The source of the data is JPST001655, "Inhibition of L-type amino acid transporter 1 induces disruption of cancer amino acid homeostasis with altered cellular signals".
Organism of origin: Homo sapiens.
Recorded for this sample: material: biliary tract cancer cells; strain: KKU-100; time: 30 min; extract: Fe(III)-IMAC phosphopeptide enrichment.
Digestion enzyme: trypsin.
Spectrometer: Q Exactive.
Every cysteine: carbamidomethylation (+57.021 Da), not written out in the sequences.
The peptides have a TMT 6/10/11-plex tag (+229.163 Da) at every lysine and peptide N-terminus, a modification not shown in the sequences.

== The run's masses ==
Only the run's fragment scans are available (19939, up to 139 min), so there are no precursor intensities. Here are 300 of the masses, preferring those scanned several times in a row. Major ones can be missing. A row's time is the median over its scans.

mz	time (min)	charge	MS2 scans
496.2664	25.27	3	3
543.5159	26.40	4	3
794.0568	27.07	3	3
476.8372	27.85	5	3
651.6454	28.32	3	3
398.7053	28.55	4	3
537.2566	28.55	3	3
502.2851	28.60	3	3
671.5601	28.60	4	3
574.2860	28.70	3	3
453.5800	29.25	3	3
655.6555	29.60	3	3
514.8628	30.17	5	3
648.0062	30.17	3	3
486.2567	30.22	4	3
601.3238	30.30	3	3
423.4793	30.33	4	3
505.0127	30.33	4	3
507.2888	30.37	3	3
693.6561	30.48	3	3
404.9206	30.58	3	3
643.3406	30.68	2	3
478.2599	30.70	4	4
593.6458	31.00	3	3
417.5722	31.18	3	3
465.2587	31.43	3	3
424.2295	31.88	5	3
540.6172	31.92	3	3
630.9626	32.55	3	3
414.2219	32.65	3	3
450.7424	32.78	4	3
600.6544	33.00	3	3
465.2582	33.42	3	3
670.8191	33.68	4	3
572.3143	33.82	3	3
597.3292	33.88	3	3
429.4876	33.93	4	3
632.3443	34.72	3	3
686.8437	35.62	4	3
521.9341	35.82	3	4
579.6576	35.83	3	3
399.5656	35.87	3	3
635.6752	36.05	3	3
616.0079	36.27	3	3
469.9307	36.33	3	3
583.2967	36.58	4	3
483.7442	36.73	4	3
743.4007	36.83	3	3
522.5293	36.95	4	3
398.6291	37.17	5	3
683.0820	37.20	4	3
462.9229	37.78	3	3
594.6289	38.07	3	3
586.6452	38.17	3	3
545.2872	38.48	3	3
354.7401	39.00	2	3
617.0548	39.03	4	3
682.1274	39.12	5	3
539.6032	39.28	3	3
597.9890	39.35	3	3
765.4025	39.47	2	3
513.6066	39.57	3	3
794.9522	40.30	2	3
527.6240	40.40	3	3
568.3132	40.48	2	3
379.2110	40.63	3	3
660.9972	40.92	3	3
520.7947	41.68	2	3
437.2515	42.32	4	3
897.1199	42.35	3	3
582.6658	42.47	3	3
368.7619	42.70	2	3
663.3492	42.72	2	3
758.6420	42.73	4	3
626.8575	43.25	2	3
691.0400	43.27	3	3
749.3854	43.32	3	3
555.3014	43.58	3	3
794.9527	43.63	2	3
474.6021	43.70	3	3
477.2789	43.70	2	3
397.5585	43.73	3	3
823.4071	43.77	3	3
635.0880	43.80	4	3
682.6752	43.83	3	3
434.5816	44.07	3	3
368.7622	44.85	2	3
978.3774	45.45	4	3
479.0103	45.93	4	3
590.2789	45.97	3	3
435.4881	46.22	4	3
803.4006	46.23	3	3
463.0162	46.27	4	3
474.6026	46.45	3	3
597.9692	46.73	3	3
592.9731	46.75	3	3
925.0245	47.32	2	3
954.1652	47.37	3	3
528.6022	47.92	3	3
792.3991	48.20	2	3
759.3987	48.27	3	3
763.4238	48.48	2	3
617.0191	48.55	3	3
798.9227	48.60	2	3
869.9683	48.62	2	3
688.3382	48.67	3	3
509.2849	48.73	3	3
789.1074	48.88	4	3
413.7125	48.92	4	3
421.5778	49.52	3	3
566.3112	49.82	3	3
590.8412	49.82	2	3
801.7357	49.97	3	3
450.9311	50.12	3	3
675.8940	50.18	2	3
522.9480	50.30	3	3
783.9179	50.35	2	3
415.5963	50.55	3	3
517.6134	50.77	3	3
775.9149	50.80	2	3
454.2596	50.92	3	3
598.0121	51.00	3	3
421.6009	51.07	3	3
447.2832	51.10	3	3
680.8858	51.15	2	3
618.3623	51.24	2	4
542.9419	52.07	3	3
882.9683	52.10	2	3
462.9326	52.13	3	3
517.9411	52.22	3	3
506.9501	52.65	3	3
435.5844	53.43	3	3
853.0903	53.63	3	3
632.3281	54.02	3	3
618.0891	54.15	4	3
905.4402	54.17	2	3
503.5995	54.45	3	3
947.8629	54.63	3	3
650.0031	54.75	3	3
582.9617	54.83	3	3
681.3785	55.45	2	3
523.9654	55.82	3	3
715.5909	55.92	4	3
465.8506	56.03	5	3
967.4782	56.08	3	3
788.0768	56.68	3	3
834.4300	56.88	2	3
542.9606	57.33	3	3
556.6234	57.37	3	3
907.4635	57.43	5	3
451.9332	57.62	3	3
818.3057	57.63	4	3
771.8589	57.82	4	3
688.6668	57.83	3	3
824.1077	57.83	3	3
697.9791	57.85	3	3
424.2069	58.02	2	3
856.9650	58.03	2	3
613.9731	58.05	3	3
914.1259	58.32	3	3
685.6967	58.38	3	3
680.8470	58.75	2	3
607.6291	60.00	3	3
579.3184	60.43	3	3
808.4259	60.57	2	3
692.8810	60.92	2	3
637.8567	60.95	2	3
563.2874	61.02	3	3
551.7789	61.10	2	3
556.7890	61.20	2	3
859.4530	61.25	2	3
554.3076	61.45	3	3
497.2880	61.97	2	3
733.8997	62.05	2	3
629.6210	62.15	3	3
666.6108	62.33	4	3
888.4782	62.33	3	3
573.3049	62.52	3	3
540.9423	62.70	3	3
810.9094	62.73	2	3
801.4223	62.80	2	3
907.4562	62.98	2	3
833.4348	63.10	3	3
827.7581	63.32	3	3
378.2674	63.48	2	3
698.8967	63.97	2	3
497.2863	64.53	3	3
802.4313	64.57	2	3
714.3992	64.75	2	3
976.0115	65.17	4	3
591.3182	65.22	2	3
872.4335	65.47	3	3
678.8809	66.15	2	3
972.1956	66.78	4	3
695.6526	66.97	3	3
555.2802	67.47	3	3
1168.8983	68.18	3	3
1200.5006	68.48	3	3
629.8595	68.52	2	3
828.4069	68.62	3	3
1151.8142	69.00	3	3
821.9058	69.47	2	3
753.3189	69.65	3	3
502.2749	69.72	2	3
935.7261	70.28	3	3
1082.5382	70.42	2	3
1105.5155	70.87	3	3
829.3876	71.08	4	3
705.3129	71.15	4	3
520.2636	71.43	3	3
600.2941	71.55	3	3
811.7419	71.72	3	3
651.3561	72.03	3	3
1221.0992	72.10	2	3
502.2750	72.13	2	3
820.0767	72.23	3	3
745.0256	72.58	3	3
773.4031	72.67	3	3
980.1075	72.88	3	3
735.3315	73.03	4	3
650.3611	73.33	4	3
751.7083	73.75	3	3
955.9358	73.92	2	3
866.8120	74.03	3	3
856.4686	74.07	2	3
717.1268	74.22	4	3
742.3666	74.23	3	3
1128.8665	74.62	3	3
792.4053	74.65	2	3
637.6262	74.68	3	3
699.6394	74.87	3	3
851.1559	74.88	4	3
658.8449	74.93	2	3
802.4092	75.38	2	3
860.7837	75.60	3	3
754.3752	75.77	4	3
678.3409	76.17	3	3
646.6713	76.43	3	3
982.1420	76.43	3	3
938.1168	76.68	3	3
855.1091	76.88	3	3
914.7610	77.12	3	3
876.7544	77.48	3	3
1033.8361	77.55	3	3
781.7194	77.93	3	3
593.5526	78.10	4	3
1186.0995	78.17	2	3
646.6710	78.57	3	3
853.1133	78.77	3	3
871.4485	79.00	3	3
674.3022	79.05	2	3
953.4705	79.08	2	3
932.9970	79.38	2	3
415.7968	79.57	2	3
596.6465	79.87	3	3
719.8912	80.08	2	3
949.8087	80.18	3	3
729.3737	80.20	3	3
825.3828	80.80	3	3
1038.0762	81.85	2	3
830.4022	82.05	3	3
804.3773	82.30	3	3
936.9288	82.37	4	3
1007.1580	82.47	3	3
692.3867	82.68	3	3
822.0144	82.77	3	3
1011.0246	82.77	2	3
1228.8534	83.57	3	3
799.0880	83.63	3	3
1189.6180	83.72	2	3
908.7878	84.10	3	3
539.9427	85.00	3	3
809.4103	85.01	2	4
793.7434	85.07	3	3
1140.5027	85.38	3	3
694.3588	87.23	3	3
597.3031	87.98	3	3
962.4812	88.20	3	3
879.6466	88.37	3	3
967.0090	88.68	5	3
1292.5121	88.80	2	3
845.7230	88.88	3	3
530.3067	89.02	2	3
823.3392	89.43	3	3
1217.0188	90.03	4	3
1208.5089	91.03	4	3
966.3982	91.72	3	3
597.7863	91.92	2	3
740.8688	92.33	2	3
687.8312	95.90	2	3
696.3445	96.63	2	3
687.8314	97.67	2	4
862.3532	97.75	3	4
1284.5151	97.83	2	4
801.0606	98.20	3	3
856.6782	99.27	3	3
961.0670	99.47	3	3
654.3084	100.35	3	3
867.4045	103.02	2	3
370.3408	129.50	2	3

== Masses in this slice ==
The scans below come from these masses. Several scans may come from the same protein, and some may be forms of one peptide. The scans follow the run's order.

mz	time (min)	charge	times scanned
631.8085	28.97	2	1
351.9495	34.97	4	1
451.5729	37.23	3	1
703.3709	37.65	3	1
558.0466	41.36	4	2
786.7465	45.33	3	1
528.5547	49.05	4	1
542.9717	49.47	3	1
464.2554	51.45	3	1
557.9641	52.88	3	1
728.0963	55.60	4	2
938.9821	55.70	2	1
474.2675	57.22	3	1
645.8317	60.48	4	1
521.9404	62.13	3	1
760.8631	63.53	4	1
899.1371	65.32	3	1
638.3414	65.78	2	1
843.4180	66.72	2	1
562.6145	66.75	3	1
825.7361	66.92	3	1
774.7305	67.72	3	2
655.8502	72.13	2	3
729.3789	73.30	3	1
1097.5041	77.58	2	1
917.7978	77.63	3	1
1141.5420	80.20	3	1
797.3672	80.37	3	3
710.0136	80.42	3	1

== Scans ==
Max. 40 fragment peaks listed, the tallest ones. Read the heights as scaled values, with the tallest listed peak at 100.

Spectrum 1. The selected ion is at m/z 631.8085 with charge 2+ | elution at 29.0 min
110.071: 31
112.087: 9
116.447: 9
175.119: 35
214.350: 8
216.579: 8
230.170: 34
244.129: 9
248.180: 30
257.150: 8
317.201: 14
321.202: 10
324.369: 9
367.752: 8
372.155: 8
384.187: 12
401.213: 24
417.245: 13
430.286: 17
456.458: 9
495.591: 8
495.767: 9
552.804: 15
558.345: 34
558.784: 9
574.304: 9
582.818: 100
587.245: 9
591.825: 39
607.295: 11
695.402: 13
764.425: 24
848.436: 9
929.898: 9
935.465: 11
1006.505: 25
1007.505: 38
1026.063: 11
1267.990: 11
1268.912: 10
Peptide: SIQHS(ph)PER
Confidence: 0.99
Protein: Bcl-2-associated transcription factor 1 (BCLAF1, Q9NYF8)
Labelled peaks: 110.071 -> immonium H | 112.087 -> immonium R-NH3 | 175.119 -> y1 | 230.170 -> whole tag | 317.201 -> b1 | 384.187 -> y3-NH3 | 401.213 -> y3 | 430.286 -> b2 | 495.767 -> b7-H3PO4^2 | 558.345 -> b3 | 582.818 -> precursor-H3PO4^2 | 607.295 -> y5-H3PO4 | 695.402 -> b4 | 764.425 -> b5-H3PO4 | 848.436 -> y7-H3PO4

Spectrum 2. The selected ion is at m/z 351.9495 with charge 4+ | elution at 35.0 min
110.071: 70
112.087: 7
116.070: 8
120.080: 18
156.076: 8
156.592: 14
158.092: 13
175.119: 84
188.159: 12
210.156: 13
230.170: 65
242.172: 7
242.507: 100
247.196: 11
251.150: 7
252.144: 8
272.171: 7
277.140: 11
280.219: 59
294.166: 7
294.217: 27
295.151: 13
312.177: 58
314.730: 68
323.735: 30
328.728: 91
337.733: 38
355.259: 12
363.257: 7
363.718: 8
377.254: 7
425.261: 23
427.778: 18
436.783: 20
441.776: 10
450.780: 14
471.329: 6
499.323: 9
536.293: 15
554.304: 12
Peptide: KS(ph)PEIHR
Confidence: 0.99
Protein: Bcl-2-associated transcription factor 1 (BCLAF1, Q9NYF8) (or a close relative)
Labelled peaks: 110.071 -> immonium H | 112.087 -> immonium R-NH3 | 156.592 -> y2^2 | 158.092 -> y1-NH3 | 175.119 -> y1 | 230.170 -> whole tag | 251.150 -> internal IH | 294.166 -> y2-H2O | 294.217 -> b1^2 | 295.151 -> y2-NH3 | 312.177 -> y2 | 328.728 -> b2-H3PO4^2 | 377.254 -> b3-H3PO4^2 | 425.261 -> y3 | 441.776 -> b4-H3PO4^2 | 536.293 -> y4-H2O | 554.304 -> y4

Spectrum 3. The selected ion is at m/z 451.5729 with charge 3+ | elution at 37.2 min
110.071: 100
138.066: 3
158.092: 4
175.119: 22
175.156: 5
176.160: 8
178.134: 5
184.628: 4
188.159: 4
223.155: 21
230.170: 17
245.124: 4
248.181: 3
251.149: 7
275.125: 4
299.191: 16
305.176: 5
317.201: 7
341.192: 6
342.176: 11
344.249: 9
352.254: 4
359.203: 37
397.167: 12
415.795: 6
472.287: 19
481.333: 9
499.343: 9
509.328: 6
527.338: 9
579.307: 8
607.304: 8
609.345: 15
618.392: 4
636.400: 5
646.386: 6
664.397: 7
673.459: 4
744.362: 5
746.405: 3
Peptide: S(ph)PIHHIPSR
Confidence: 0.99
Protein: Bcl-2-associated transcription factor 1 (BCLAF1, Q9NYF8)
Labelled peaks: 110.071 -> immonium H | 158.092 -> y1-NH3 | 175.119 -> y1 | 223.155 -> internal IH-CO | 230.170 -> whole tag | 245.124 -> y2-NH3 | 251.149 -> internal IH | 275.125 -> internal HH | 305.176 -> y5^2 | 341.192 -> y3-H2O | 342.176 -> y3-NH3 | 359.203 -> y3 | 397.167 -> b1 | 472.287 -> y4 | 509.328 -> b3-H3PO4 | 579.307 -> a3 | 607.304 -> b3 | 609.345 -> y5 | 646.386 -> b4-H3PO4 | 744.362 -> b4 | 746.405 -> y6

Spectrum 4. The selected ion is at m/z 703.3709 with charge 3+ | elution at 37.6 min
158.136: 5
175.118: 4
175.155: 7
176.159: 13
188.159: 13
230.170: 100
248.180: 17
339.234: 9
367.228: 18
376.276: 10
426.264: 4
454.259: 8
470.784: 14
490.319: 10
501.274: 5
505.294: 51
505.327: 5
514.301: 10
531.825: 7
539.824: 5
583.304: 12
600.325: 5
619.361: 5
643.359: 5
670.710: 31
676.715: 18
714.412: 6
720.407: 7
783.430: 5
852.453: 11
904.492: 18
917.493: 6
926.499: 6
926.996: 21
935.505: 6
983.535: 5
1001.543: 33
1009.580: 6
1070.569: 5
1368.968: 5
Peptide: HSEKS(ph)PPSTENK
Confidence: 0.99
Protein: UPF0547 protein C16orf87 (C16orf87, Q6PH81)
Labelled peaks: 230.170 -> whole tag | 339.234 -> a1 | 367.228 -> b1 | 376.276 -> y1 | 426.264 -> a2 | 454.259 -> b2 | 470.784 -> b4^2 | 490.319 -> y2 | 501.274 -> y7^2 | 505.294 -> b5-H3PO4^2 | 583.304 -> b3 | 619.361 -> y3 | 670.710 -> precursor-H3PO4^3 | 714.412 -> y9-H3PO4^2 | 720.407 -> y4 | 904.492 -> y6 | 983.535 -> y7-H2O | 1001.543 -> y7 | 1009.580 -> b5-H3PO4 | 1070.569 -> y8-H3PO4

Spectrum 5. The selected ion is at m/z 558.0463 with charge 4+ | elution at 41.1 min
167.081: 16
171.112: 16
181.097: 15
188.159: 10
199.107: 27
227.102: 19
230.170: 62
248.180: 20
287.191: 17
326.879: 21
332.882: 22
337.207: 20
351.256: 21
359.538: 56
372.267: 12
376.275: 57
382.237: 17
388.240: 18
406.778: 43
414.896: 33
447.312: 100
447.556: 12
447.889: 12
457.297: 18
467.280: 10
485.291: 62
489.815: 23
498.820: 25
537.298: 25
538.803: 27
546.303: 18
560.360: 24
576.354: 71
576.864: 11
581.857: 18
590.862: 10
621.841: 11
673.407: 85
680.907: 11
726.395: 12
Peptide: KRS(ph)PSPSPT(ph)PEAK
Confidence: 0.80
Not ruled out: KRSPS(ph)PSPT(ph)PEAK 0.05; KRS(ph)PS(ph)PSPTPEAK 0.05
Localization is not certain.
Protein: SWI/SNF complex subunit SMARCC2 (SMARCC2, Q8TAQ2)
Labelled peaks (best match): 199.107 -> internal PE-CO | 227.102 -> internal PE | 230.170 -> whole tag | 337.207 -> y4^2 | 372.267 -> b2^2 | 376.275 -> y1 | 406.778 -> b3-H3PO4^2 | 447.312 -> y2 | 498.820 -> b5-H3PO4^2 | 538.803 -> b5-H2O^2 | 576.354 -> y3 | 590.862 -> b7-H3PO4^2 | 673.407 -> y4

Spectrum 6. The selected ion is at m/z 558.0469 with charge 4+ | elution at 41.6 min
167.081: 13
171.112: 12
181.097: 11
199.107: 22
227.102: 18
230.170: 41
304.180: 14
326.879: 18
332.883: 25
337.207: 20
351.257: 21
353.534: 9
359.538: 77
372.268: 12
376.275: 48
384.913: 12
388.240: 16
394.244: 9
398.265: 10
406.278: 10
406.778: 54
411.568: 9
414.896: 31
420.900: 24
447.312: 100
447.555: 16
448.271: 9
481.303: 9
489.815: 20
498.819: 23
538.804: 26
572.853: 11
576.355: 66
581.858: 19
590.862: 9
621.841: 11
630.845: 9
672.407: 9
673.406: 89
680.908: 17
Peptide: KRS(ph)PS(ph)PSPTPEAK
Confidence: 0.40
Not ruled out: KRS(ph)PSPSPT(ph)PEAK 0.30; KRS(ph)PSPS(ph)PTPEAK 0.20
Localization is not certain.
Protein: SWI/SNF complex subunit SMARCC2 (SMARCC2, Q8TAQ2)
Labelled peaks (best match): 171.112 -> internal PT-CO | 181.097 -> internal PT-H2O | 199.107 -> internal PT | 227.102 -> internal PE | 230.170 -> whole tag | 304.180 -> b3^3 | 337.207 -> y4^2 | 372.268 -> b2^2 | 376.275 -> y1 | 406.778 -> b3-H3PO4^2 | 447.312 -> y2 | 538.804 -> b5-H3PO4^2 | 576.355 -> y3 | 630.845 -> b7-H3PO4^2 | 673.406 -> y4

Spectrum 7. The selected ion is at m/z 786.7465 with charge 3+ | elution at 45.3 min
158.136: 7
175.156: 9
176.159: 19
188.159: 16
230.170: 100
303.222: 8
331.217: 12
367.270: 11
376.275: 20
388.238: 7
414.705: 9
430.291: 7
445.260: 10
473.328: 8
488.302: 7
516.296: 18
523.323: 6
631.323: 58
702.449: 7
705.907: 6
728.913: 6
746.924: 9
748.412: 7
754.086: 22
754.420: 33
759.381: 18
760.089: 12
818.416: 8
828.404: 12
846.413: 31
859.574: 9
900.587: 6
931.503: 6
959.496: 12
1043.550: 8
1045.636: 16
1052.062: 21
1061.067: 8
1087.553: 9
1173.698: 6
Peptide: TGGADQSLQQGEGS(ph)KK
Confidence: 0.99
Protein: Signal recognition particle 19 kDa protein (SRP19, P09132)
Labelled peaks: 230.170 -> whole tag | 303.222 -> a1 | 331.217 -> b1 | 367.270 -> y2^2 | 376.275 -> y1 | 388.238 -> b2 | 430.291 -> y4-H3PO4^2 | 445.260 -> b3 | 488.302 -> a4 | 516.296 -> b4 | 523.323 -> y6-H3PO4^2 | 631.323 -> b5 | 754.086 -> precursor-H3PO4^3 | 754.420 -> precursor-H3PO4^3 iso1 | 759.381 -> b6 | 818.416 -> a7 | 828.404 -> b7-H2O | 846.413 -> b7 | 859.574 -> y4-H3PO4 | 931.503 -> a8 | 959.496 -> b8 | 1045.636 -> y6-H3PO4 | 1087.553 -> b9 | 1173.698 -> y7-H3PO4

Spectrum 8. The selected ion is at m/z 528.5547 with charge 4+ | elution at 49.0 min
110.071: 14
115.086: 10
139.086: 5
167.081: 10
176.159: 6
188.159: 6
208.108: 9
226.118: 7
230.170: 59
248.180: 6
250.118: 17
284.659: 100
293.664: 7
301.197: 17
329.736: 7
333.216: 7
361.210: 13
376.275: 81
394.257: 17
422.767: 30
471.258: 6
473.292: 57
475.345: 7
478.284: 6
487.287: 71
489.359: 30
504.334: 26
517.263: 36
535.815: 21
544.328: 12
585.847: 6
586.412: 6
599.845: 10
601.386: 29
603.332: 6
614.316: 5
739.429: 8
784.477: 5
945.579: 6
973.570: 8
Peptide: KAEGEPQEES(-h2o)PLK
Confidence: 0.80
Not ruled out: KAEGEPQEE(-h2o)SPLK 0.05
Localization is not certain.
Protein: Bcl-2-associated transcription factor 1 (BCLAF1, Q9NYF8)
Labelled peaks (best match): 230.170 -> whole tag | 329.736 -> b2^2 | 376.275 -> y1 | 394.257 -> b3^2 | 422.767 -> b4^2 | 478.284 -> b5-H2O^2 | 487.287 -> b5^2 | 489.359 -> y2 | 535.815 -> b6^2 | 586.412 -> y3 | 599.845 -> b7^2 | 784.477 -> y5 | 945.579 -> a5 | 973.570 -> b5

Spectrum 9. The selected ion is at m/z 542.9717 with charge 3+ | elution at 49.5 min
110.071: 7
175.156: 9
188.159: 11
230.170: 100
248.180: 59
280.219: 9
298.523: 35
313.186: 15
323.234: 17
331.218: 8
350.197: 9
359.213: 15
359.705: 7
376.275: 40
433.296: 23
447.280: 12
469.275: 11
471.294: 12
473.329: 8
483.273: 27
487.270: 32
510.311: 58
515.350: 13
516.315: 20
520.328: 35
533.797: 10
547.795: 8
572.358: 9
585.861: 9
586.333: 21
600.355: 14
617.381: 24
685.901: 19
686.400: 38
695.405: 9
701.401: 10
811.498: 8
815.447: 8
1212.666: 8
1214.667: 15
Peptide: EQLTNS(ph)IRK
Confidence: 0.99
Protein: Afadin- and alpha-actinin-binding protein (SSX2IP, Q9Y2D8)
Labelled peaks: 230.170 -> whole tag | 323.234 -> y3^2 | 331.218 -> a1 | 359.213 -> b1 | 376.275 -> y1 | 487.270 -> b2 | 510.311 -> precursor-H3PO4^3 | 515.350 -> y2-NH3 | 572.358 -> a3 | 585.861 -> y8-H3PO4^2 | 600.355 -> b3 | 701.401 -> b4 | 815.447 -> b5

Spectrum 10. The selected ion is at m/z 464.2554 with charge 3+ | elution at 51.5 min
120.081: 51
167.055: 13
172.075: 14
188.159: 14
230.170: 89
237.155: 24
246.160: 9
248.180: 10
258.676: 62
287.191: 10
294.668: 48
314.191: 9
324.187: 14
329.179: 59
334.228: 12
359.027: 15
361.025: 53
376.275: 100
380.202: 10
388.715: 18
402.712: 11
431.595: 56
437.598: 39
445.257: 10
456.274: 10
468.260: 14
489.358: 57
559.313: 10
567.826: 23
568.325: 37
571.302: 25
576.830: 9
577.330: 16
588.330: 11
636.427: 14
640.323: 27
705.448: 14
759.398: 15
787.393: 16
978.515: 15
Peptide: SRDS(ph)FLK
Confidence: 0.99
Protein: Large ribosomal subunit protein eL21 (RPL21, P46778) (or a close relative)
Labelled peaks: 120.081 -> immonium F | 230.170 -> whole tag | 237.155 -> b2^2 | 294.668 -> b3^2 | 329.179 -> b4-H3PO4^2 | 376.275 -> y1 | 402.712 -> b5-H3PO4^2 | 431.595 -> precursor-H3PO4^3 | 456.274 -> b2-NH3 | 489.358 -> y2 | 571.302 -> b3-NH3 | 588.330 -> b3 | 636.427 -> y3 | 705.448 -> y4-H3PO4

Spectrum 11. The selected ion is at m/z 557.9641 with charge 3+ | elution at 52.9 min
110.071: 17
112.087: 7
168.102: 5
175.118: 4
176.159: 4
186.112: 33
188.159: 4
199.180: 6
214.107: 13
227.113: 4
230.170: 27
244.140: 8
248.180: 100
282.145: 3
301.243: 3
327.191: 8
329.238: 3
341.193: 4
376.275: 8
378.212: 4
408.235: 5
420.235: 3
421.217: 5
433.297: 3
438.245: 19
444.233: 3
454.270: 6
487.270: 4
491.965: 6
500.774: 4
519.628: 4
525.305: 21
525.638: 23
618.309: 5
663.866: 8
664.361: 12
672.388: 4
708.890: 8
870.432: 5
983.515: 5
Peptide: unassigned

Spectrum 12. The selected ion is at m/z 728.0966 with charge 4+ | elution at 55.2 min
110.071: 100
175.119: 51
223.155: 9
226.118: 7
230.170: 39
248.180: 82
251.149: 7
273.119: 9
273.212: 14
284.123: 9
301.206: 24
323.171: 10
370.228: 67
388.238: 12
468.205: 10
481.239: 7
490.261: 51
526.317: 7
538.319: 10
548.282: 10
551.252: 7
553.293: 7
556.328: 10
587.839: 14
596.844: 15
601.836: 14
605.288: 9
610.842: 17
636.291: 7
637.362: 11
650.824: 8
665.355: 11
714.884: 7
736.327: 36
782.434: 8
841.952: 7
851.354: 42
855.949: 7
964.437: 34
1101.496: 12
Peptide: no peptide assigned

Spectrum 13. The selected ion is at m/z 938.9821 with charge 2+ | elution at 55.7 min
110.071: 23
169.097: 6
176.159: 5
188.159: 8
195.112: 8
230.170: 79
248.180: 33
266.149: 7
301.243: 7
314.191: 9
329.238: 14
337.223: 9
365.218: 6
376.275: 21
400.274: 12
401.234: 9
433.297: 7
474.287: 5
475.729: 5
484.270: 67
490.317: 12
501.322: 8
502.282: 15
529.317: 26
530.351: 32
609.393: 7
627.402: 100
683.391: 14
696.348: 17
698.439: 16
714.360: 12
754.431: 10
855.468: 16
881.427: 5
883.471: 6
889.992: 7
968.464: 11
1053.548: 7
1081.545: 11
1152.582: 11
Peptide: GGGTPDANS(ph)LAPPGK
Confidence: 0.85
Not ruled out: GGGT(ph)PDANSLAPPGK 0.15
Localization is not certain.
Protein: Pygopus homolog 2 (PYGO2, Q9BRQ0)
Labelled peaks (best match): 169.097 -> internal AP | 195.112 -> internal PP | 230.170 -> whole tag | 266.149 -> internal APP | 376.275 -> y1 | 401.234 -> b3 | 433.297 -> y2 | 474.287 -> a4 | 484.270 -> b4-H2O | 502.282 -> b4 | 530.351 -> y3 | 609.393 -> y4-H2O | 627.402 -> y4 | 696.348 -> b6-H2O | 698.439 -> y5 | 714.360 -> b6 | 881.427 -> b8-H2O | 889.992 -> precursor-H3PO4^2 | 968.464 -> b9-H3PO4 | 1081.545 -> b10-H3PO4 | 1152.582 -> b11-H3PO4

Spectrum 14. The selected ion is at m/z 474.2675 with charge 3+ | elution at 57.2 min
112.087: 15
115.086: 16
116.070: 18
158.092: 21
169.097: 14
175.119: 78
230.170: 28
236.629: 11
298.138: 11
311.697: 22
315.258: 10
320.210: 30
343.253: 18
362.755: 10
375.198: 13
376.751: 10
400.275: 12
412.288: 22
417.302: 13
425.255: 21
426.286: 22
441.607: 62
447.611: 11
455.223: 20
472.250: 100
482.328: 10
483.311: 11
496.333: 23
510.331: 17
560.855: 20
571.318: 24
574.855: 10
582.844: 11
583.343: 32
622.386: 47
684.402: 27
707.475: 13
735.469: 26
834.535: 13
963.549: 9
Peptide: LGT(ph)RLVPAER
Confidence: 0.99
Protein: Caveolae-associated protein 1 (CAVIN1, Q6NZI2)
Labelled peaks: 112.087 -> immonium R-NH3 | 158.092 -> y1-NH3 | 169.097 -> internal PA | 175.119 -> y1 | 230.170 -> whole tag | 236.629 -> y4^2 | 298.138 -> internal PAE | 315.258 -> a1 | 320.210 -> b4-H3PO4^2 | 343.253 -> b1 | 375.198 -> y3 | 376.751 -> b5-H3PO4^2 | 400.275 -> b2 | 426.286 -> b6-H3PO4^2 | 441.607 -> precursor-H3PO4^3 | 455.223 -> y4-NH3 | 472.250 -> y4 | 483.311 -> b3-H3PO4 | 510.331 -> b8-H3PO4^2 | 571.318 -> y5 | 574.855 -> b9-H3PO4^2 | 684.402 -> y6

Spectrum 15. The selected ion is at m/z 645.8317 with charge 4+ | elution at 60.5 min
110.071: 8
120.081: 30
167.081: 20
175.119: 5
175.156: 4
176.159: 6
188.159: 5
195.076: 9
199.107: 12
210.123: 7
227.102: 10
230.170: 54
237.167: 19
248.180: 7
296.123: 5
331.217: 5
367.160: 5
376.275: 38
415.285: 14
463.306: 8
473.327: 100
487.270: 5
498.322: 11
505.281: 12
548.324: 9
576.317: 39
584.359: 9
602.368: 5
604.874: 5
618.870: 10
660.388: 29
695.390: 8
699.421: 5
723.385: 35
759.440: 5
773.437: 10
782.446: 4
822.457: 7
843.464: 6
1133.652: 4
Peptide: TSSAFVGKT(ph)PEAS(ph)PEPK
Confidence: 0.99
Protein: 26S proteasome non-ATPase regulatory subunit 1 (PSMD1, Q99460)
Labelled peaks: 120.081 -> immonium F | 199.107 -> internal PE-CO | 227.102 -> internal PE | 230.170 -> whole tag | 237.167 -> y2^2 | 331.217 -> b1 | 376.275 -> y1 | 415.285 -> internal GK | 473.327 -> y2 | 487.270 -> b3-H2O | 505.281 -> b3 | 548.324 -> a4 | 576.317 -> b4 | 584.359 -> y3-H2O | 602.368 -> y3 | 618.870 -> b8^2 | 660.388 -> b9-H3PO4^2 | 695.390 -> a5 | 699.421 -> y4 | 723.385 -> b5 | 773.437 -> b11-H3PO4^2 | 822.457 -> b6

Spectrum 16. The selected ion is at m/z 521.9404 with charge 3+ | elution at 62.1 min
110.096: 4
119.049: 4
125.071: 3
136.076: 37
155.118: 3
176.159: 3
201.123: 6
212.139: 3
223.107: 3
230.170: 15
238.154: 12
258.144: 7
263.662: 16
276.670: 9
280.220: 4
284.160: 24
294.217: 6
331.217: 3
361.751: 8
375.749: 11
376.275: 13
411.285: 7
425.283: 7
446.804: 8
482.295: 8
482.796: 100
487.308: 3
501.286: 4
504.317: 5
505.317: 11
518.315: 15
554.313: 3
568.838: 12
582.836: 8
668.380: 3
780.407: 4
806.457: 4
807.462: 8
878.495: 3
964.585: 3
Peptide: KYVDAETS(ph)L
Confidence: 0.70
Not ruled out: KYVDAET(ph)SL 0.25
Localization is not certain.
Protein: Sodium bicarbonate cotransporter 3 (SLC4A7, Q9Y6M7)
Labelled peaks (best match): 136.076 -> immonium Y | 201.123 -> y2-H3PO4 | 230.170 -> whole tag | 294.217 -> b1^2 | 375.749 -> b2^2 | 425.283 -> b3^2 | 482.796 -> b4^2 | 518.315 -> b5^2 | 582.836 -> b6^2 | 964.585 -> b4

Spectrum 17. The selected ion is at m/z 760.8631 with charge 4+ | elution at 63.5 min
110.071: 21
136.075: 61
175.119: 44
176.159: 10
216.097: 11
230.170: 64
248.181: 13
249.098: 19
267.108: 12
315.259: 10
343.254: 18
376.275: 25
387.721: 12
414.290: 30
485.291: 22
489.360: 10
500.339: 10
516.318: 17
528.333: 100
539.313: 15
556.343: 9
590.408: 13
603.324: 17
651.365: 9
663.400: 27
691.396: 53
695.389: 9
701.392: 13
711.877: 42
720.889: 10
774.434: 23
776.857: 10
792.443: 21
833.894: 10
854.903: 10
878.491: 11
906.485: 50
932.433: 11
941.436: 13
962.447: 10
Peptide: LANYTNLSQGVVEHEEDEES(ph)RRR
Confidence: 0.98
Protein: Solute carrier family 12 member 7 (SLC12A7, Q9Y666)
Labelled peaks: 110.071 -> immonium H | 136.075 -> immonium Y | 175.119 -> y1 | 216.097 -> internal TN | 230.170 -> whole tag | 249.098 -> internal EH-H2O | 267.108 -> internal EH | 315.259 -> a1 | 343.254 -> b1 | 414.290 -> b2 | 500.339 -> a3 | 528.333 -> b3 | 556.343 -> y4-H3PO4 | 663.400 -> a4 | 691.396 -> b4 | 774.434 -> b5-H2O | 776.857 -> y12-H3PO4^2 | 792.443 -> b5 | 854.903 -> y14-H3PO4^2 | 878.491 -> a6 | 906.485 -> b6 | 962.447 -> y16-H3PO4^2

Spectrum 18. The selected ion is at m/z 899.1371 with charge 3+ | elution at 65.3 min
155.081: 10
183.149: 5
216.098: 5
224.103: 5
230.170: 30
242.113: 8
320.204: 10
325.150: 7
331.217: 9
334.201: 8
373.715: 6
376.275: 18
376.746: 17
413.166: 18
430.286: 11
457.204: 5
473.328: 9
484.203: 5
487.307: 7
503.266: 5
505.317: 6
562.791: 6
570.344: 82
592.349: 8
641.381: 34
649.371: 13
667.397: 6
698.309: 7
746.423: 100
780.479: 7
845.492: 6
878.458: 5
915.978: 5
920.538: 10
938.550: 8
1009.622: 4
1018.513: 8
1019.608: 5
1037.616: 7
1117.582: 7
Peptide: TVGT(ph)PIASVPGSTNTGTVPGSEK
Confidence: 0.99
Protein: 26S proteasome non-ATPase regulatory subunit 1 (PSMD1, Q99460)
Labelled peaks: 155.081 -> internal PG | 216.098 -> internal TN | 224.103 -> internal PGS-H2O | 230.170 -> whole tag | 242.113 -> internal PGS | 331.217 -> b1 | 373.715 -> y5^2 | 376.275 -> y1 | 430.286 -> b2 | 457.204 -> internal PGSTN | 487.307 -> b3 | 505.317 -> y2 | 570.344 -> b4-H3PO4 | 592.349 -> y3 | 649.371 -> y4 | 667.397 -> b5-H3PO4 | 746.423 -> y5 | 780.479 -> b6-H3PO4 | 845.492 -> y6 | 878.458 -> b6 | 938.550 -> b8-H3PO4 | 1018.513 -> b8-H2O | 1037.616 -> b9-H3PO4 | 1117.582 -> b9-H2O

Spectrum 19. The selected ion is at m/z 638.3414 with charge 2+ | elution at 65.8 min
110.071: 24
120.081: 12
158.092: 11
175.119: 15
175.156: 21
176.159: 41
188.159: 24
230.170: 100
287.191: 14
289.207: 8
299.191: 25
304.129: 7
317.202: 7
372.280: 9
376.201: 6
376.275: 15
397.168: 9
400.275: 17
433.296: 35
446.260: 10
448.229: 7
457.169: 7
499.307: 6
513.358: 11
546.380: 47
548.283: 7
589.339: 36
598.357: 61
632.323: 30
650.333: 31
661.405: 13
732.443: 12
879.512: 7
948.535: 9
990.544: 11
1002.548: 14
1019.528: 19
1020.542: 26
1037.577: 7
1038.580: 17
Peptide: S(ph)FADIGK
Confidence: 0.99
Protein: Sodium bicarbonate cotransporter 3 (SLC4A7, Q9Y6M7) (or a close relative)
Labelled peaks: 120.081 -> immonium F | 230.170 -> whole tag | 376.275 -> y1 | 397.168 -> b1 | 433.296 -> y2 | 446.260 -> b2-H3PO4 | 546.380 -> y3 | 632.323 -> b4-H3PO4 | 661.405 -> y4 | 732.443 -> y5 | 879.512 -> y6

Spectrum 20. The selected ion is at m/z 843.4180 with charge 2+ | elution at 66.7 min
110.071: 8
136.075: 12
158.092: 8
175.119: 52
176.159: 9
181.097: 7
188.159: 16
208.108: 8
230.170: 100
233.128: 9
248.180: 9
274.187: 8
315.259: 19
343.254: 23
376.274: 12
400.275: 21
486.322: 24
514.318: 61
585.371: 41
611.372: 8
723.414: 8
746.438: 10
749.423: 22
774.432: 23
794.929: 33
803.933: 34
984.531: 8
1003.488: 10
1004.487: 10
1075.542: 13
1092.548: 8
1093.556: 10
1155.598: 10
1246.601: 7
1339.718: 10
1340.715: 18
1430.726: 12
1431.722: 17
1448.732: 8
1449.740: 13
Peptide: LGNPYCS(ph)PTLVR
Confidence: 0.99
Protein: SH2 domain-containing protein 5 (SH2D5, Q6ZV89)
Labelled peaks: 136.075 -> immonium Y | 158.092 -> y1-NH3 | 175.119 -> y1 | 230.170 -> whole tag | 274.187 -> y2 | 315.259 -> a1 | 343.254 -> b1 | 400.275 -> b2 | 486.322 -> a3 | 514.318 -> b3 | 585.371 -> y5 | 611.372 -> b4 | 746.438 -> a5 | 774.432 -> b5 | 1003.488 -> b7-H3PO4 | 1004.487 -> b7-H3PO4 iso1

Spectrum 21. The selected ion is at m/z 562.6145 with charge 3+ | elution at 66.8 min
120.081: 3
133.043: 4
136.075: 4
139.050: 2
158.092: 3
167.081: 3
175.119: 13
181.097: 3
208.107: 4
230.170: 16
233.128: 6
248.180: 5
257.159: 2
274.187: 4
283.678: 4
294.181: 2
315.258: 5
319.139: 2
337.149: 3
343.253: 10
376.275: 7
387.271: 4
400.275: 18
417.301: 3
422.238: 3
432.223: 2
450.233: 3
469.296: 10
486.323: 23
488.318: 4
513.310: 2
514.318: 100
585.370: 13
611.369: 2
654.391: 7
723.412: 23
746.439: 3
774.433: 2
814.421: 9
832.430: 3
Same neutral mass as scan 20, in a different charge state and at about the same time. Recurring here: that scan's b1, b2, b3, b4, b5, y1, y2 and y5.
Peptide: LGNPYCS(ph)PTLVR
Confidence: 0.99
Protein: SH2 domain-containing protein 5 (SH2D5, Q6ZV89)
Labelled peaks: 133.043 -> immonium C(cam) | 136.075 -> immonium Y | 158.092 -> y1-NH3 | 175.119 -> y1 | 230.170 -> whole tag | 257.159 -> y2-NH3 | 274.187 -> y2 | 315.258 -> a1 | 343.253 -> b1 | 387.271 -> y3 | 400.275 -> b2 | 486.323 -> a3 | 488.318 -> y4 | 514.318 -> b3 | 585.370 -> y5 | 611.369 -> b4 | 654.391 -> y6-H3PO4 | 746.439 -> a5 | 774.433 -> b5 | 814.421 -> y7-H3PO4

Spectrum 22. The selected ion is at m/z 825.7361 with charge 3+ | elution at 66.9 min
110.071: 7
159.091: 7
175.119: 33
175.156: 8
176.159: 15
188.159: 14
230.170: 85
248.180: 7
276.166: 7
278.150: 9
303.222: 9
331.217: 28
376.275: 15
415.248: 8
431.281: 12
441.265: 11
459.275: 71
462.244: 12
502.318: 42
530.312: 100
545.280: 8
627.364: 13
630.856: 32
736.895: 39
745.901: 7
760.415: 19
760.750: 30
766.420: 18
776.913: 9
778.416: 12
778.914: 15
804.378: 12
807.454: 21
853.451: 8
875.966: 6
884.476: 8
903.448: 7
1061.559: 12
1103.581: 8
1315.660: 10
Peptide: TQAPPT(ph)PDKVQMT(ph)WTR
Confidence: 0.99
Protein: Solute carrier family 12 member 7 (SLC12A7, Q9Y666)
Labelled peaks: 159.091 -> immonium W | 175.119 -> y1 | 230.170 -> whole tag | 276.166 -> y2 | 303.222 -> a1 | 331.217 -> b1 | 431.281 -> a2 | 441.265 -> b2-H2O | 459.275 -> b2 | 462.244 -> y3 | 502.318 -> a3 | 530.312 -> b3 | 545.280 -> y4-H3PO4 | 627.364 -> b4 | 630.856 -> y8-H3PO4^2 | 736.895 -> y10-H3PO4^2 | 778.416 -> b10-H2O^2 | 778.914 -> b10-NH3^2 | 804.378 -> y6-H3PO4 | 807.454 -> b6-H3PO4 | 903.448 -> y7-H3PO4

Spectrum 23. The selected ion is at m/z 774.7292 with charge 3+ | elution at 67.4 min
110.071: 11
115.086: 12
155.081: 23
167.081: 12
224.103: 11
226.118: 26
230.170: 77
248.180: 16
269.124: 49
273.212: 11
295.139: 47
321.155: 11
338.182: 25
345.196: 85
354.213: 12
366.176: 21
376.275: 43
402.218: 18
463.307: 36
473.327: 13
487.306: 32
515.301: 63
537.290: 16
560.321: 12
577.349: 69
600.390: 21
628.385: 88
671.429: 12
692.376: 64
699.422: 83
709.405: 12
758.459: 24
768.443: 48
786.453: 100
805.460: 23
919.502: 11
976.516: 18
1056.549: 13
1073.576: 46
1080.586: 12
Peptide: N(deam)GILAS(ph)PQSAPGNLDNSK
Confidence: 0.90
Protein: a variant or close relative of Sodium bicarbonate cotransporter 3 (SLC4A7, Q9Y6M7)
Labelled peaks: 155.081 -> internal PG | 226.118 -> internal PQ | 230.170 -> whole tag | 269.124 -> internal PGN | 338.182 -> y4-NH3^2 | 345.196 -> b1 | 376.275 -> y1 | 402.218 -> b2 | 463.307 -> y2 | 487.306 -> a3 | 515.301 -> b3 | 537.290 -> y8^2 | 560.321 -> y3-NH3 | 577.349 -> y3 | 600.390 -> a4 | 628.385 -> b4 | 671.429 -> a5 | 692.376 -> y4 | 699.422 -> b5 | 768.443 -> b6-H3PO4 | 805.460 -> y5 | 919.502 -> y6 | 976.516 -> y7 | 1056.549 -> y8-NH3 | 1073.576 -> y8 | 1080.586 -> b9-H3PO4

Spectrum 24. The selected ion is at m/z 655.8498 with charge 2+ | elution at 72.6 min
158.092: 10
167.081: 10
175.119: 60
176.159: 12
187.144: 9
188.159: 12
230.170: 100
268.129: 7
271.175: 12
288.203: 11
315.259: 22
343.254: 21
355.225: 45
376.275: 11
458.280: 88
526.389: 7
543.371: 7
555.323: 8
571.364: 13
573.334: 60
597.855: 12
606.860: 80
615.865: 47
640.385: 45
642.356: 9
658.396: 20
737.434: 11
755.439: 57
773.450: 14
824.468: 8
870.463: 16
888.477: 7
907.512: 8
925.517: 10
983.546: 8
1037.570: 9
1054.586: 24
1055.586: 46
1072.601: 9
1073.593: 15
Peptide: IDIS(ph)PSTLR
Confidence: 0.99
Protein: Bcl-2-associated transcription factor 1 (BCLAF1, Q9NYF8)
Labelled peaks: 158.092 -> y1-NH3 | 175.119 -> y1 | 230.170 -> whole tag | 271.175 -> y2-NH3 | 288.203 -> y2 | 315.259 -> a1 | 343.254 -> b1 | 458.280 -> b2 | 543.371 -> a3 | 555.323 -> y5-H2O | 571.364 -> b3 | 573.334 -> y5 | 606.860 -> precursor-H3PO4^2 | 640.385 -> b4-H3PO4 | 642.356 -> y6-H3PO4 | 737.434 -> b5-H3PO4 | 755.439 -> y7-H3PO4 | 824.468 -> b6-H3PO4 | 870.463 -> y8-H3PO4 | 925.517 -> b7-H3PO4

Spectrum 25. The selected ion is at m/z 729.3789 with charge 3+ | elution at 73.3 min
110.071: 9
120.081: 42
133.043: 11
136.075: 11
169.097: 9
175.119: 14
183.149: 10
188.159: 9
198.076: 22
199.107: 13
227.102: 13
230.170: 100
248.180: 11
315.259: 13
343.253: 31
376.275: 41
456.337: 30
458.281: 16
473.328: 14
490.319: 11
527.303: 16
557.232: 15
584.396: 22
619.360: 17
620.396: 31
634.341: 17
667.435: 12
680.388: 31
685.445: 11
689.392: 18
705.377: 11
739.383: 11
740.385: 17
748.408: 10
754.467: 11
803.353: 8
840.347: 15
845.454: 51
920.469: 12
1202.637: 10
Peptide: TSS(ph)FAASGPLIPEENK
Confidence: 0.45
Not ruled out: TS(ph)SFAASGPLIPEENK 0.35; T(ph)SSFAASGPLIPEENK 0.15
Localization is not certain.
Protein: AP-4 complex subunit beta-1 (AP4B1, Q9Y6B7)
Labelled peaks (best match): 120.081 -> immonium F | 230.170 -> whole tag | 376.275 -> y1 | 490.319 -> y2 | 619.360 -> y3 | 634.341 -> b4-H3PO4 | 705.377 -> b5-H3PO4 | 748.408 -> y4 | 803.353 -> b5 | 845.454 -> y5 | 920.469 -> b8-H3PO4

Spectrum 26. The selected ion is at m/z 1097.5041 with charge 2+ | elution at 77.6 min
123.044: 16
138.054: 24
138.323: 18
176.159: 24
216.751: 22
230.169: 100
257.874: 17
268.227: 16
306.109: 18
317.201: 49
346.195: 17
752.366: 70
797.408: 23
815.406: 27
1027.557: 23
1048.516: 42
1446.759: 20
Peptide: SVSENS(ph)LVAMDFSGQTGR
Confidence: 0.30
Not ruled out: SVS(ph)ENSLVAMDFSGQTGR 0.25
Localization is not certain.
Protein: Growth factor receptor-bound protein 10 (GRB10, Q13322), if the peptide is right
Labelled peaks (best match): 230.169 -> whole tag | 317.201 -> b1 | 752.366 -> y7 | 815.406 -> b6-H3PO4 | 1027.557 -> b8-H3PO4 | 1048.516 -> precursor-H3PO4^2

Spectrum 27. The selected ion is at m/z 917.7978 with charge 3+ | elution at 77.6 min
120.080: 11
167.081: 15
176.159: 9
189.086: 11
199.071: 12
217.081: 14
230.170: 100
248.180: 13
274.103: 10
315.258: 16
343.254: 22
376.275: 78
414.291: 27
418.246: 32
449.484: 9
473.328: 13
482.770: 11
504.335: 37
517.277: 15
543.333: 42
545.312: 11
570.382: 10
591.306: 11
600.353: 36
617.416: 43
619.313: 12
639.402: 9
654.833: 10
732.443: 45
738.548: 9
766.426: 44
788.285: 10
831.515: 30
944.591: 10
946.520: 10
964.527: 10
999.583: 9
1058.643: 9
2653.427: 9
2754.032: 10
Peptide: IAEGPS(ph)PTSEGASEANLVDLQK
Confidence: 0.95
Protein: Dual specificity mitogen-activated protein kinase kinase 2 (MAP2K2, P36507)
Labelled peaks: 189.086 -> internal TS | 199.071 -> internal SE-H2O | 217.081 -> internal SE | 230.170 -> whole tag | 274.103 -> internal SEG | 315.258 -> a1 | 343.254 -> b1 | 376.275 -> y1 | 414.291 -> b2 | 504.335 -> y2 | 543.333 -> b3 | 600.353 -> b4 | 617.416 -> y3 | 732.443 -> y4 | 766.426 -> b6-H3PO4 | 831.515 -> y5 | 944.591 -> y6 | 964.527 -> b8-H3PO4 | 1058.643 -> y7

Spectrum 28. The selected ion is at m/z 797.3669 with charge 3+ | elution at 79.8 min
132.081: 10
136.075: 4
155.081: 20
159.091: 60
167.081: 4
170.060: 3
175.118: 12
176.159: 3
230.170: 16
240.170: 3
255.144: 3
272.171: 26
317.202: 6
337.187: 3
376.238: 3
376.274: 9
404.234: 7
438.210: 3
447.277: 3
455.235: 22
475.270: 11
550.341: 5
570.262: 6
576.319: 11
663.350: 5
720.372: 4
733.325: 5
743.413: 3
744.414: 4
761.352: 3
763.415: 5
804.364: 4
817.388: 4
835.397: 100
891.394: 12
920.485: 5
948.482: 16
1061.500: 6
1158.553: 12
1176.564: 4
Peptide: SSATSGDIWPGLSAYDNS(ph)PR
Confidence: 0.99
Protein: Bcl-2-associated transcription factor 1 (BCLAF1, Q9NYF8)
Labelled peaks: 136.075 -> immonium Y | 155.081 -> internal PG | 159.091 -> immonium W | 175.118 -> y1 | 230.170 -> whole tag | 255.144 -> y2-NH3 | 272.171 -> y2 | 317.202 -> b1 | 376.238 -> a2 | 404.234 -> b2 | 447.277 -> a3 | 455.235 -> y4-H3PO4 | 475.270 -> b3 | 570.262 -> y5-H3PO4 | 576.319 -> b4 | 663.350 -> b5 | 720.372 -> b6 | 733.325 -> y6-H3PO4 | 804.364 -> y7-H3PO4 | 817.388 -> b7-H2O | 835.397 -> b7 | 891.394 -> y8-H3PO4 | 920.485 -> a8 | 948.482 -> b8 | 1061.500 -> y10-H3PO4 | 1158.553 -> y11-H3PO4

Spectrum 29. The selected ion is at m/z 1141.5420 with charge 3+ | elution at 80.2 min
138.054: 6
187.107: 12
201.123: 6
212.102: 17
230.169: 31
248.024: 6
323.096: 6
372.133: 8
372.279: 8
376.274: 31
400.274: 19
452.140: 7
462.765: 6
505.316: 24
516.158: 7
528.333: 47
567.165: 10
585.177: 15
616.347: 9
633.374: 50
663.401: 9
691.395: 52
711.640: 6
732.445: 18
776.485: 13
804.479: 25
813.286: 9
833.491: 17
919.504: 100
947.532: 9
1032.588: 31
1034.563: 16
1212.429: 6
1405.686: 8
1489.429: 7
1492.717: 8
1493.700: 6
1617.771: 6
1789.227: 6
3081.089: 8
Peptide: GIQYIDLSS(ph)DSEDVVSPNCSNTVQEK
Confidence: 0.35
Not ruled out: GIQYIDLS(ph)SDSEDVVSPNCSNTVQEK 0.35; GIQYIDLSSDS(ph)EDVVSPNCSNTVQEK 0.20
Localization is not certain.
Protein: SWI/SNF-related matrix-associated actin-dependent regulator of chromatin subfamily A containing DEAD/H box 1 (SMARCAD1, Q9H4L7)
Labelled peaks (best match): 187.107 -> internal VS | 201.123 -> internal LS | 212.102 -> internal PN | 230.169 -> whole tag | 372.133 -> internal PNC | 372.279 -> a2 | 376.274 -> y1 | 400.274 -> b2 | 505.316 -> y2 | 528.333 -> b3 | 616.347 -> y3-NH3 | 633.374 -> y3 | 663.401 -> a4 | 691.395 -> b4 | 732.445 -> y4 | 776.485 -> a5 | 804.479 -> b5 | 833.491 -> y5 | 919.504 -> b6 | 947.532 -> y6 | 1032.588 -> b7 | 1034.563 -> y7 | 1405.686 -> y10 | 1492.717 -> y11

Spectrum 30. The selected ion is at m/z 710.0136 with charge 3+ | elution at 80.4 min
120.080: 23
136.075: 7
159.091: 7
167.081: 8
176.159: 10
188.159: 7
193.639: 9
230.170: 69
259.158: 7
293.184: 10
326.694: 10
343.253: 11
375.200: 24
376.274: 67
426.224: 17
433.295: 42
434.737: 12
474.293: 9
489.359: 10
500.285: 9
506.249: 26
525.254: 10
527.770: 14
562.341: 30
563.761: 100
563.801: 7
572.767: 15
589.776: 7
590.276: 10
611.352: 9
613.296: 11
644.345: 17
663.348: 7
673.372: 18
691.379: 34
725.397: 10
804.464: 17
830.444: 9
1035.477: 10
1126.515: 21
Peptide: RMYS(ph)FDDVLEEGK as its M+1 isotope
Confidence: 0.95
Protein: LIM domain only protein 7 (LMO7, Q8WWI1)
Labelled peaks: 120.080 -> immonium F | 136.075 -> immonium Y | 193.639 -> b1^2 | 230.170 -> whole tag | 259.158 -> b2^2 | 375.200 -> b4-H3PO4^2 | 376.274 -> y1 | 433.295 -> y2 | 500.285 -> b2-NH3 | 506.249 -> b6-H3PO4^2 | 562.341 -> y3 | 563.761 -> b7-H3PO4^2 | 613.296 -> b8-H3PO4^2 | 663.348 -> b3-NH3 | 673.372 -> y4-H2O | 691.379 -> y4 | 804.464 -> y5 | 1126.515 -> b7-H3PO4

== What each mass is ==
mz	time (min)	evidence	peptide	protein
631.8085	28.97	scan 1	SIQHS(ph)PER	BCLAF1
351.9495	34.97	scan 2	KS(ph)PEIHR	BCLAF1 (or a close relative)
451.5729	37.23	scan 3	S(ph)PIHHIPSR	BCLAF1
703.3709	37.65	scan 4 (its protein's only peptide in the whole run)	HSEKS(ph)PPSTENK	C16orf87 (rests on one peptide)
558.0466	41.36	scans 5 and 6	KRS(ph)PSPSPT(ph)PEAK (site uncertain)	SMARCC2
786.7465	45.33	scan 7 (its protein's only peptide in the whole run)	TGGADQSLQQGEGS(ph)KK	SRP19 (rests on one peptide)
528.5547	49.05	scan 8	KAEGEPQEES(-h2o)PLK (site uncertain)	BCLAF1
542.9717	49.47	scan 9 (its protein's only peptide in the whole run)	EQLTNS(ph)IRK	SSX2IP (rests on one peptide)
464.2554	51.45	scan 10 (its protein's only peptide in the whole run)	SRDS(ph)FLK	RPL21 (or a close relative) (rests on one peptide)
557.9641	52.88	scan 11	unassigned	-
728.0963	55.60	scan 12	unassigned	-
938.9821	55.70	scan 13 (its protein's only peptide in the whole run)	GGGTPDANS(ph)LAPPGK (site uncertain)	PYGO2 (rests on one peptide)
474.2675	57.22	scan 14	LGT(ph)RLVPAER	CAVIN1
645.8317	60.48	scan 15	TSSAFVGKT(ph)PEAS(ph)PEPK	PSMD1
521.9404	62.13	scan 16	KYVDAETS(ph)L (site uncertain)	SLC4A7
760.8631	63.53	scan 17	LANYTNLSQGVVEHEEDEES(ph)RRR	SLC12A7
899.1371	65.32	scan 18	TVGT(ph)PIASVPGSTNTGTVPGSEK	PSMD1
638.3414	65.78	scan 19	S(ph)FADIGK	SLC4A7 (or a close relative)
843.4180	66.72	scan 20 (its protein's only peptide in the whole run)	LGNPYCS(ph)PTLVR	SH2D5 (rests on one peptide)
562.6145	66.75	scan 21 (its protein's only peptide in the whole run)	LGNPYCS(ph)PTLVR	SH2D5 (rests on one peptide)
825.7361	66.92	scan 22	TQAPPT(ph)PDKVQMT(ph)WTR	SLC12A7
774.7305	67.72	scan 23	N(deam)GILAS(ph)PQSAPGNLDNSK	a variant or close relative of SLC4A7
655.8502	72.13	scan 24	IDIS(ph)PSTLR	BCLAF1
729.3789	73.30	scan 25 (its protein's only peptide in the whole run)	TSS(ph)FAASGPLIPEENK (site uncertain)	AP4B1 (rests on one peptide)
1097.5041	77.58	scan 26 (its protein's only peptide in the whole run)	SVSENS(ph)LVAMDFSGQTGR (only a guess)	GRB10, if the peptide is right (rests on one peptide)
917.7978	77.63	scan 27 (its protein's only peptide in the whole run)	IAEGPS(ph)PTSEGASEANLVDLQK	MAP2K2 (rests on one peptide)
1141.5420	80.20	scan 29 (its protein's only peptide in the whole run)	GIQYIDLSS(ph)DSEDVVSPNCSNTVQEK (site uncertain)	SMARCAD1 (rests on one peptide)
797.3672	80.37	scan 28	SSATSGDIWPGLSAYDNS(ph)PR	BCLAF1
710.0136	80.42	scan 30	RMYS(ph)FDDVLEEGK as its M+1 isotope	LMO7

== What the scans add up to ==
- Scans 1, 2, 3, 8, 24 and 28: 6 peptides of Bcl-2-associated transcription factor 1 (BCLAF1, Q9NYF8). These scans cover residues 168-180, 205-224, 264-271, 290-298, 647-653 and 655-663 of its 920 residues. 1 of the peptides could also come from a close relative.
- Scans 15 and 18: 2 peptides of 26S proteasome non-ATPase regulatory subunit 1 (PSMD1, Q99460). These scans cover residues 270-292 and 303-319 of its 953 residues.
- Scans 16, 19 and 23: 3 peptides of Sodium bicarbonate cotransporter 3 (SLC4A7, Q9Y6M7) or of its close relatives.
- Scans 17 and 22: 2 peptides of Solute carrier family 12 member 7 (SLC12A7, Q9Y666). These scans cover residues 89-111 and 968-983 of its 1083 residues.